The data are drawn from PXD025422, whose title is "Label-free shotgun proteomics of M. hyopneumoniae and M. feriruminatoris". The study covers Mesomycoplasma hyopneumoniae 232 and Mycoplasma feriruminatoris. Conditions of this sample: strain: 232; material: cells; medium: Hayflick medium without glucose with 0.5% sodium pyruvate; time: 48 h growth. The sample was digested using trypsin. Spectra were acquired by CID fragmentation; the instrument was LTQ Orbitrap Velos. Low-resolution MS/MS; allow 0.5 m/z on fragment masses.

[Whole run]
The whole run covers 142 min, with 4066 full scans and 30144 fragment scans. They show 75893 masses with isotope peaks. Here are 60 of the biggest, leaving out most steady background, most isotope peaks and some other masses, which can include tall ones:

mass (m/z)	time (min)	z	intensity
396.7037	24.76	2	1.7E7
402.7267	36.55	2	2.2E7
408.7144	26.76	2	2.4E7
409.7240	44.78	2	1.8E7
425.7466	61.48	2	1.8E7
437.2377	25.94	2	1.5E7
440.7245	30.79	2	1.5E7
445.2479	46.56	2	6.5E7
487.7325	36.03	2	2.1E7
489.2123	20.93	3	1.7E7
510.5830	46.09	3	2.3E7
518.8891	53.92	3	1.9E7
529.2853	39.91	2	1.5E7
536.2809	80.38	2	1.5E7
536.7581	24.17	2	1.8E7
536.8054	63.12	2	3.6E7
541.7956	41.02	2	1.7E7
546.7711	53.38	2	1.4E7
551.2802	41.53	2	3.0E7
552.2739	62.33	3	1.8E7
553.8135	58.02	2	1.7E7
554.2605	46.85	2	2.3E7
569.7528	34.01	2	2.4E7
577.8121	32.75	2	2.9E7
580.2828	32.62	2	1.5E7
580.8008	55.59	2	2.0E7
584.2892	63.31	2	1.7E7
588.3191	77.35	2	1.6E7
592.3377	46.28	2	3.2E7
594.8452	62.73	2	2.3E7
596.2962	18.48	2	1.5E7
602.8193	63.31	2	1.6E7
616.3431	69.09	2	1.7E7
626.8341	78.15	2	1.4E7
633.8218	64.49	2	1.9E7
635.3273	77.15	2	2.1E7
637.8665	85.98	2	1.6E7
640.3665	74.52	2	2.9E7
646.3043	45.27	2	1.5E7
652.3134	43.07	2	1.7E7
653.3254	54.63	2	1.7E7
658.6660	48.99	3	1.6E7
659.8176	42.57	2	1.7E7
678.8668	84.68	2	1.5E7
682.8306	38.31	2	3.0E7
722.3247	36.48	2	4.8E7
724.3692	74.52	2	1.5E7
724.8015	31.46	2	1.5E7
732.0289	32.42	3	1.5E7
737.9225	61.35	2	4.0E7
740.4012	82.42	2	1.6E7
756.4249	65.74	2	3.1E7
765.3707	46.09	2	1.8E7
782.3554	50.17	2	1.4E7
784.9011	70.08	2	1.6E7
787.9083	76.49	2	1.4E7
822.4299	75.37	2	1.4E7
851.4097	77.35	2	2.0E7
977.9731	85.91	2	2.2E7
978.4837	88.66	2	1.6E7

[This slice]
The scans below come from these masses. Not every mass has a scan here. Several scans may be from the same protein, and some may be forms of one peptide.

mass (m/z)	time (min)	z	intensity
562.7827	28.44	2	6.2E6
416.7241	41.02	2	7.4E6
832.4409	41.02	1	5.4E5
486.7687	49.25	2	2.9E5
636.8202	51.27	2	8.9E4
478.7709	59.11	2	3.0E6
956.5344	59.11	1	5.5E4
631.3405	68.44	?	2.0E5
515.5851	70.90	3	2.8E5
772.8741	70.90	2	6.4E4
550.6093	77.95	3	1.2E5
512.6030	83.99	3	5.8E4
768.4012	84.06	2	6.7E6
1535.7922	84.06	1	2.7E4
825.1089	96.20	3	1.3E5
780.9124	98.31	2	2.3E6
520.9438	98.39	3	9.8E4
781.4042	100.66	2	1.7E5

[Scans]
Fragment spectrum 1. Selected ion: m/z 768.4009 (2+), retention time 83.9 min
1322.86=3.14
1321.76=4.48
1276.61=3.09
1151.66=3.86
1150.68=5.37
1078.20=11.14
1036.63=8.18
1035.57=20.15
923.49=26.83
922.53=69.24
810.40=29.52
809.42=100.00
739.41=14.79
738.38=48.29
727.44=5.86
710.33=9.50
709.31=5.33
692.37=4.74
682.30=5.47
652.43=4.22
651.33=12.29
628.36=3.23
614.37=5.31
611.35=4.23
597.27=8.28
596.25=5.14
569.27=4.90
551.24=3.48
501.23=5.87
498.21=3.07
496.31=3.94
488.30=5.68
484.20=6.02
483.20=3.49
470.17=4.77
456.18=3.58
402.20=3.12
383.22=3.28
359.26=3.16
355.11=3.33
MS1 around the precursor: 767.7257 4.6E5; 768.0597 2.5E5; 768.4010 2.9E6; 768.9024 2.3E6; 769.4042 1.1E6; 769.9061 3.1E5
Assigned peaks: 359.26 is y3; 483.20 is b5-H2O; 484.20 is b5-NH3; 488.30 is y4; 501.23 is b5; 596.25 is b6-H2O; 597.27 is b6-NH3; 614.37 is b6; 651.33 is y5; 652.43 is y5 13C; 709.31 is b7-H2O; 710.33 is b7-NH3; 727.44 is b7; 738.38 is y6; 739.41 is y6 13C; 809.42 is y7; 810.40 is y7 13C; 922.53 is y8; 923.49 is y8 13C; 1035.57 is y9; 1036.63 is y9 13C; 1150.68 is y10; 1151.66 is y10 13C; 1276.61 is b12; 1321.76 is y12; 1322.86 is y12 13C
Sequence: VDGNDLLASYEVIK
ID confidence: 0.99
Source protein: Pyruvate dehydrogenase E1 component subunit alpha (pdhA, Q601D7, Mesomycoplasma hyopneumoniae)

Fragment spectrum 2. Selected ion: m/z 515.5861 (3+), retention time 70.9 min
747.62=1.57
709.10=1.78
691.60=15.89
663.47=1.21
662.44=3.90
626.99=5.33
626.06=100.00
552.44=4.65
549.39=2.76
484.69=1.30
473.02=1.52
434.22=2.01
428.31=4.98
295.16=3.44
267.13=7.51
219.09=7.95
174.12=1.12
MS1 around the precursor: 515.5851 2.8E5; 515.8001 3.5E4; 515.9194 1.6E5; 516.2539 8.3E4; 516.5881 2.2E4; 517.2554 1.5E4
Assigned peaks: 267.13 is a2; 295.16 is b2; 434.22 is y4; 549.39 is y5; 552.44 is y10²⁺; 626.06 is y11²⁺; 662.44 is y6; 663.47 is y6 13C; 691.60 is y12²⁺
Sequence: YMFDRGILDSAEK
ID confidence: 0.99
Source protein: Pyruvate dehydrogenase E1 component subunit alpha (pdhA, Q601D7, Mesomycoplasma hyopneumoniae)

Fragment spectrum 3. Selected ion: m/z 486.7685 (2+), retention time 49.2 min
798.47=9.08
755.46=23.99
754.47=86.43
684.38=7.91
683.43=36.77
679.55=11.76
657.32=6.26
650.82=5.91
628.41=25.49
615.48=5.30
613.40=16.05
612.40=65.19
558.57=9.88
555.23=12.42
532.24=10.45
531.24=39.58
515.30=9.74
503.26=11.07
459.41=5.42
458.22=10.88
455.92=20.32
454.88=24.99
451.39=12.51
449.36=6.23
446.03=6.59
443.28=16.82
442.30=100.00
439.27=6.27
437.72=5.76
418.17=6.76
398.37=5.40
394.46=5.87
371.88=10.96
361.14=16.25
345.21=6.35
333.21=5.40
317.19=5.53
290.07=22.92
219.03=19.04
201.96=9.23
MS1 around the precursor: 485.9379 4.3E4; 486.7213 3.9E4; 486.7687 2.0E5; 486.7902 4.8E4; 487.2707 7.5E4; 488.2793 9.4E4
Assigned peaks: 219.03 is b2; 290.07 is b3; 333.21 is a4; 345.21 is y3; 361.14 is b4; 418.17 is b5; 442.30 is y4; 443.28 is y4 13C; 451.39 is y9²⁺; 503.26 is a6; 531.24 is b6; 532.24 is b6 13C; 555.23 is y5; 612.40 is y6; 613.40 is y6 13C; 628.41 is b7; 657.32 is a8; 683.43 is y7; 684.38 is y7 13C; 754.47 is y8; 755.46 is y8 13C; 798.47 is b9
Sequence: AM(+15.99)AAGIPGIR
ID confidence: 0.99
Source protein: Pyruvate dehydrogenase E1 component subunit alpha (pdhA, Q601D7, Mesomycoplasma hyopneumoniae)

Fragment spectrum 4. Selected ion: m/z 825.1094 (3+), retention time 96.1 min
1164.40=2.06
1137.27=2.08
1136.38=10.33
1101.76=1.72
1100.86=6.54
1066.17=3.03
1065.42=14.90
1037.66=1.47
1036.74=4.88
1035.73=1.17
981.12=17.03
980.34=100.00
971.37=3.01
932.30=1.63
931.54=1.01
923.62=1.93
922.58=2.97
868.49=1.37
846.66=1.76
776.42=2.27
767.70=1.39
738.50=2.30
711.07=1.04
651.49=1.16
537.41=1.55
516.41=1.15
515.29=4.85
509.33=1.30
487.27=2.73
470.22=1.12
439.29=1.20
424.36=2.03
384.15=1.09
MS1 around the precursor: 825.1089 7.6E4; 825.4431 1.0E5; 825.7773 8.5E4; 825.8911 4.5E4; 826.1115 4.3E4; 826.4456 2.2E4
Assigned peaks: 487.27 is a6; 515.29 is b6; 516.41 is b6 13C; 738.50 is y6; 776.42 is b16²⁺; 922.58 is y8; 923.62 is y8 13C; 980.34 is y18²⁺; 1036.74 is y19²⁺; 1065.42 is y20²⁺; 1100.86 is y21²⁺; 1136.38 is y22²⁺; 1164.40 is b23²⁺
Sequence: AMAAGIPGIRVDGNDLLASYEVIK
ID confidence: 0.99
Source protein: Pyruvate dehydrogenase E1 component subunit alpha (pdhA, Q601D7, Mesomycoplasma hyopneumoniae)

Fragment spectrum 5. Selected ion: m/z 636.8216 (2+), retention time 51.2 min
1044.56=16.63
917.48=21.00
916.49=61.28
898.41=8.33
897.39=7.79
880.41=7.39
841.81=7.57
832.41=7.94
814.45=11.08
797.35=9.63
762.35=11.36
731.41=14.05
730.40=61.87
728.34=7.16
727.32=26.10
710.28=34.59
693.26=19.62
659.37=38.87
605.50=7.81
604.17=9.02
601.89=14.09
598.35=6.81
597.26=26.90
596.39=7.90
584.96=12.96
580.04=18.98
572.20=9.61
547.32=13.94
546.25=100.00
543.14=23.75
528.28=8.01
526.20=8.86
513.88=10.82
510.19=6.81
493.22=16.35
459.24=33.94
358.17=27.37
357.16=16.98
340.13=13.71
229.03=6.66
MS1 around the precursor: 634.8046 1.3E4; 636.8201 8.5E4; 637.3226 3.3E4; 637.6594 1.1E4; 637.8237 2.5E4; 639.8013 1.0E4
Assigned peaks: 229.03 is b2; 340.13 is b3-NH3; 357.16 is b3; 358.17 is y3; 459.24 is y4; 513.88 is y9-H2O²⁺; 526.20 is b4-NH3; 528.28 is y5-H2O; 543.14 is b4; 546.25 is y5; 547.32 is y5 13C; 580.04 is y10²⁺; 596.39 is b5-H2O; 597.26 is b5-NH3; 598.35 is b5-NH3 13C; 659.37 is y6; 710.28 is b6-NH3; 727.32 is b6; 728.34 is b6 13C; 730.40 is y7; 731.41 is y7 13C; 797.35 is b7-NH3; 814.45 is b7; 897.39 is b8-H2O; 898.41 is b8-NH3; 916.49 is y8; 917.48 is y8 13C; 1044.56 is y9
Sequence: NNQWAISTPNK
ID confidence: 0.99
Source protein: Pyruvate dehydrogenase E1 component subunit alpha (pdhA, Q601D7, Mesomycoplasma hyopneumoniae)

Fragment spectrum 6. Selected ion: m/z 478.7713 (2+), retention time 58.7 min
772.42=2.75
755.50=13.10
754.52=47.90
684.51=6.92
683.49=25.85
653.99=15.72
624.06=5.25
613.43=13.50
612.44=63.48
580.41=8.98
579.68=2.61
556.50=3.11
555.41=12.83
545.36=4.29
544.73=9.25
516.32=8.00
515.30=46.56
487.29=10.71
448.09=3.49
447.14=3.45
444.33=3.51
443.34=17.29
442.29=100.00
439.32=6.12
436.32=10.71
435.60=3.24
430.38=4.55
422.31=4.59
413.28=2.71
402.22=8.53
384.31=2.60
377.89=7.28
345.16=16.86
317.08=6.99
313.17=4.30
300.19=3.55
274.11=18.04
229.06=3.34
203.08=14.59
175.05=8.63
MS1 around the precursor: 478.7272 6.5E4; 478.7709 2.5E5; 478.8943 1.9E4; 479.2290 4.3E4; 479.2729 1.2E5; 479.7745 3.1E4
Relative to scan 3, this peptide measures about 15.99 Da lighter. The peaks in common include that scan's y4, y5, y6, y7 and y8. Shifted by that mass: scan 3's b2 to 203.08, b3 to 274.11, b5 to 402.22, b6 to 515.30.
Assigned peaks: 175.05 is a2 or y1; 203.08 is b2; 274.11 is b3; 345.16 is b4 or y3; 377.89 is y8²⁺; 384.31 is b5-H2O; 402.22 is b5; 442.29 is y4; 443.34 is y4 13C; 487.29 is a6; 515.30 is b6; 516.32 is b6 13C; 555.41 is y5; 556.50 is y5 13C; 612.44 is y6; 613.43 is y6 13C; 683.49 is y7; 684.51 is y7 13C; 754.52 is y8; 755.50 is y8 13C
Sequence: AMAAGIPGIR
ID confidence: 0.99
Source protein: Pyruvate dehydrogenase E1 component subunit alpha (pdhA, Q601D7, Mesomycoplasma hyopneumoniae)

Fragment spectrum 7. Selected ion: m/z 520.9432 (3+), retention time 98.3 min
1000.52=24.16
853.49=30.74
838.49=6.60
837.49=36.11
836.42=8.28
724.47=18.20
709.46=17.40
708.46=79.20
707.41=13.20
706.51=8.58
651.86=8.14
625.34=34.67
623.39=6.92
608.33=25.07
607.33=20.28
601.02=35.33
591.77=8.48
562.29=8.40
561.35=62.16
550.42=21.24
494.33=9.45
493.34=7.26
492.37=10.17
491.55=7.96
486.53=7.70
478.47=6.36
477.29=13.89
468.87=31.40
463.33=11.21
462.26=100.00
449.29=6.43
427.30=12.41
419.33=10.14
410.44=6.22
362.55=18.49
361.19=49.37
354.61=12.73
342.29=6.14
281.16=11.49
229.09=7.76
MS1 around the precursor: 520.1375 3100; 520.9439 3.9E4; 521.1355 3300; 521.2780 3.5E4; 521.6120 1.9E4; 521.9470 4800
Assigned peaks: 281.16 is y4²⁺; 361.19 is y2; 362.55 is b8²⁺; 419.33 is y6²⁺; 427.30 is b9²⁺; 462.26 is y3; 463.33 is y3 13C; 468.87 is y7²⁺; 494.33 is b6-H2O; 550.42 is b11²⁺; 561.35 is y4; 562.29 is y4 13C; 591.77 is b12-H2O²⁺; 601.02 is b12²⁺; 607.33 is b7-H2O; 608.33 is b7-NH3; 623.39 is y10²⁺; 625.34 is b7; 651.86 is y11²⁺; 706.51 is b8-H2O; 707.41 is b8-NH3; 708.46 is y5; 709.46 is y5 13C; 724.47 is b8; 836.42 is b9-NH3; 837.49 is y6; 838.49 is y6 13C; 853.49 is b9; 1000.52 is b10
Sequence: SGNGPVLVEFVTWR
ID confidence: 0.99
Source protein: Pyruvate dehydrogenase E1 component subunit alpha (pdhA, Q601D7, Mesomycoplasma hyopneumoniae)

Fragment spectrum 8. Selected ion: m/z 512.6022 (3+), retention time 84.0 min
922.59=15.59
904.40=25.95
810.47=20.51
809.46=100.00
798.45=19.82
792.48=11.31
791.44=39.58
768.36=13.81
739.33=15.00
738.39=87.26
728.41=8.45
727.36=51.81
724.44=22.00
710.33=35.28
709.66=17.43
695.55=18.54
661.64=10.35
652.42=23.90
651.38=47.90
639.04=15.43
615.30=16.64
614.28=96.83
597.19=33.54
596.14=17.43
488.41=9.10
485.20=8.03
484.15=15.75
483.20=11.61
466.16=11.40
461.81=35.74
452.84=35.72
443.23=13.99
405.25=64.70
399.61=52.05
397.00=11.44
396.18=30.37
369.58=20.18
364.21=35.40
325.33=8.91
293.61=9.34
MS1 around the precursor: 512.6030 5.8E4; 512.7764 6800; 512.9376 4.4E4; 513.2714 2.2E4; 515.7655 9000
The same neutral mass as scan 1, in a different charge state and at about the same time. Recurring here: that scan's b6, b7, y4, y5, y6, y7 and y8.
Assigned peaks: 364.21 is b7²⁺; 399.61 is b8²⁺; 405.25 is y7²⁺; 443.23 is b9²⁺; 461.81 is y8²⁺; 483.20 is b5-H2O; 484.15 is b5-NH3; 488.41 is y4; 614.28 is b6; 615.30 is b6 13C; 639.04 is b12²⁺; 651.38 is y5; 652.42 is y5 13C; 661.64 is y12²⁺; 695.55 is b13²⁺; 727.36 is b7; 728.41 is b7 13C; 738.39 is y6; 739.33 is y6 13C; 798.45 is b8; 809.46 is y7; 810.47 is y7 13C; 922.59 is y8
Sequence: VDGNDLLASYEVIK
ID confidence: 0.90
Source protein: Pyruvate dehydrogenase E1 component subunit alpha (pdhA, Q601D7, Mesomycoplasma hyopneumoniae)

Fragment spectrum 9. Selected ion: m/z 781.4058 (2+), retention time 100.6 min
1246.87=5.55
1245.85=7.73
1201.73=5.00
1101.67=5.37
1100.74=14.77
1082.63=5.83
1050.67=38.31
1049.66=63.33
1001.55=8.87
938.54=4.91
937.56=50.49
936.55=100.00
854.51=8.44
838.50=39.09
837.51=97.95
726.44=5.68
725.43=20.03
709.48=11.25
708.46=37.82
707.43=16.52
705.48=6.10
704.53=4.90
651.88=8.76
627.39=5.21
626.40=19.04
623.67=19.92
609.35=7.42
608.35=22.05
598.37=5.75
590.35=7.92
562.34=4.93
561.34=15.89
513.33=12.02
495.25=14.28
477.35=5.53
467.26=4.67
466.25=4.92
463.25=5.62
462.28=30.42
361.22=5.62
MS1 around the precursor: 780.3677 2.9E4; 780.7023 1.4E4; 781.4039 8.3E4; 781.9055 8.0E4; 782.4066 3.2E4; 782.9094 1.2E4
Against scan 7, this peptide measures about 0.99 Da heavier. Recurring here: that scan's y2, y3, y4, y5, y6, y10²⁺ and y11²⁺.
Assigned peaks: 361.22 is y2; 462.28 is y3; 463.25 is y3 13C; 495.25 is b6-H2O; 513.33 is b6; 561.34 is y4; 562.34 is y4 13C; 598.37 is a7; 608.35 is b7-H2O; 623.67 is y10²⁺; 626.40 is b7; 627.39 is b7 13C; 651.88 is y11²⁺; 707.43 is b8-H2O; 708.46 is y5; 725.43 is b8; 726.44 is b8 13C; 837.51 is y6; 838.50 is y6 13C; 854.51 is b9; 936.55 is y7; 937.56 is y7 13C; 1001.55 is b10; 1049.66 is y8; 1050.67 is y8 13C; 1082.63 is b11-H2O; 1100.74 is b11; 1101.67 is b11 13C; 1201.73 is b12; 1245.85 is y10; 1246.87 is y10 13C
Sequence: SGN(+0.98)GPVLVEFVTWR
ID confidence: 0.95
Source protein: Pyruvate dehydrogenase E1 component subunit alpha (pdhA, Q601D7, Mesomycoplasma hyopneumoniae)

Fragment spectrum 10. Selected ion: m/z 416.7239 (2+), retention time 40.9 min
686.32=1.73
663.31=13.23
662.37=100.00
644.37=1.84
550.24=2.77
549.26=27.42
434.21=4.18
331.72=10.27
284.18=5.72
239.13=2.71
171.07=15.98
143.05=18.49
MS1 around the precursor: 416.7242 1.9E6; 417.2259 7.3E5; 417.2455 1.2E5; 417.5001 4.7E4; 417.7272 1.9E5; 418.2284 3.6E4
Compared with scan 2, this peptide measures about 712.30 Da lighter. Recurring here: that scan's y4, y5 and y6.
Assigned peaks: 143.05 is a2; 171.07 is b2; 284.18 is b3; 331.72 is y6²⁺; 434.21 is y4; 549.26 is y5; 550.24 is y5 13C; 644.37 is y6-H2O; 662.37 is y6; 663.31 is y6 13C; 686.32 is b7
Sequence: GILDSAEK
ID confidence: 0.99
Source protein: Pyruvate dehydrogenase E1 component subunit alpha (pdhA, Q601D7, Mesomycoplasma hyopneumoniae)

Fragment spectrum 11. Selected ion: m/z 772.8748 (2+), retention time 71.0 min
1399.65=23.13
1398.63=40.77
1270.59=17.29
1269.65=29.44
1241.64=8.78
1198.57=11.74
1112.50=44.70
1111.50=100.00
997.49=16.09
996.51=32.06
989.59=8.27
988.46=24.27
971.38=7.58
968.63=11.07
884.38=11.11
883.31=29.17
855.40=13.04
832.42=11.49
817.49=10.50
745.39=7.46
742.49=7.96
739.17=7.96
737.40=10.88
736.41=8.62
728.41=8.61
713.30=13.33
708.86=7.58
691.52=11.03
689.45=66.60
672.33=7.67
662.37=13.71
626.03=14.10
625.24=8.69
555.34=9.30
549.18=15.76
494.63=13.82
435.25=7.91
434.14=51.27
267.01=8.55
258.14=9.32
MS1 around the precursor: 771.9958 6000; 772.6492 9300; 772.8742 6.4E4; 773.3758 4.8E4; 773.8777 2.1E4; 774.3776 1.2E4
Same neutral mass as scan 2, at another charge and at about the same time. Shared peaks include that scan's y4, y5, y6, y11²⁺ and y12²⁺.
Assigned peaks: 258.14 is y2-H2O; 267.01 is a2; 434.14 is y4; 435.25 is y4 13C; 494.63 is y9²⁺; 549.18 is y5; 626.03 is y11²⁺; 662.37 is y6; 691.52 is y12²⁺; 713.30 is b5; 832.42 is y8; 855.40 is a7; 883.31 is b7; 884.38 is b7 13C; 971.38 is y9-NH3; 988.46 is y9; 989.59 is y9 13C; 996.51 is b8; 997.49 is b8 13C; 1111.50 is b9; 1112.50 is b9 13C; 1198.57 is b10; 1269.65 is b11; 1270.59 is b11 13C; 1398.63 is b12; 1399.65 is b12 13C
Sequence: YMFDRGILDSAEK
ID confidence: 0.99
Source protein: Pyruvate dehydrogenase E1 component subunit alpha (pdhA, Q601D7, Mesomycoplasma hyopneumoniae)

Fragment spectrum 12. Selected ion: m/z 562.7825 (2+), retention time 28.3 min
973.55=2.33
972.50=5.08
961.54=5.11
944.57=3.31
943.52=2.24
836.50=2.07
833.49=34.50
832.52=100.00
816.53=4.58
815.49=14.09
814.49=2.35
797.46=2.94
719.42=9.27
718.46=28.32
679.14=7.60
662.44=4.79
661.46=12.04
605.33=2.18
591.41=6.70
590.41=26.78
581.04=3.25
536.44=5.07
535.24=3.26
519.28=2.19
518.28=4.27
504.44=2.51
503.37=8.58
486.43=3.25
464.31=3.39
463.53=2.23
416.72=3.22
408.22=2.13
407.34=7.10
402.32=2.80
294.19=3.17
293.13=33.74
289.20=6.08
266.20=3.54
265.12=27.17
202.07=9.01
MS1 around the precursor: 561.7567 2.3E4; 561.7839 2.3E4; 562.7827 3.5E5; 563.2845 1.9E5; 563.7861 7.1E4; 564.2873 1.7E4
Assigned peaks: 265.12 is a2; 289.20 is y3; 293.13 is b2; 402.32 is y4; 407.34 is b3; 408.22 is b3 13C; 464.31 is b4; 486.43 is y5-NH3; 503.37 is y5; 504.44 is y5 13C; 518.28 is b5-NH3; 535.24 is b5; 590.41 is y6; 591.41 is y6 13C; 605.33 is b6-NH3; 661.46 is y7; 662.44 is y7 13C; 718.46 is y8; 719.42 is y8 13C; 814.49 is y9-H2O; 815.49 is y9-NH3; 816.53 is y9-NH3 13C; 832.52 is y9; 833.49 is y9 13C; 836.50 is b8; 943.52 is y10-H2O; 944.57 is y10-NH3
Sequence: YENGASTIAAK
ID confidence: 0.99
Source protein: Pyruvate dehydrogenase E1 component subunit alpha (pdhA, Q601D7, Mesomycoplasma hyopneumoniae)

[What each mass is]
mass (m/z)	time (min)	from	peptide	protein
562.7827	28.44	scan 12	YENGASTIAAK	pdhA
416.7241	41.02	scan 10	GILDSAEK	pdhA
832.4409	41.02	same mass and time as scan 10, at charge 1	GILDSAEK	pdhA
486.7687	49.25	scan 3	AM(+15.99)AAGIPGIR	pdhA
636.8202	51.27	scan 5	NNQWAISTPNK	pdhA
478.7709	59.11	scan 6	AMAAGIPGIR	pdhA
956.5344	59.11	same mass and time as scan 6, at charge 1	AMAAGIPGIR	pdhA
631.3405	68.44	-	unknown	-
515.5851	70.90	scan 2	YMFDRGILDSAEK	pdhA
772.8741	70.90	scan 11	YMFDRGILDSAEK	pdhA
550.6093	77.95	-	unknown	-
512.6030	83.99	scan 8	VDGNDLLASYEVIK	pdhA
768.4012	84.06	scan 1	VDGNDLLASYEVIK	pdhA
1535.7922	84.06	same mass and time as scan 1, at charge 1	VDGNDLLASYEVIK	pdhA
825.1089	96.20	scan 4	AMAAGIPGIRVDGNDLLASYEVIK	pdhA
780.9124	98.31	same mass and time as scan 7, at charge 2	SGNGPVLVEFVTWR	pdhA
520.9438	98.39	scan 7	SGNGPVLVEFVTWR	pdhA
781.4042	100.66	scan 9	SGN(+0.98)GPVLVEFVTWR	pdhA

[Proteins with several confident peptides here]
- Scans 1, 2, 3, 4, 5, 6, 7, 8, 9, 10, 11 and 12: 8 peptides of Pyruvate dehydrogenase E1 component subunit alpha (pdhA, Q601D7, Mesomycoplasma hyopneumoniae). These scans cover residues 206-251, 259-272 and 306-318 of its 374 residues.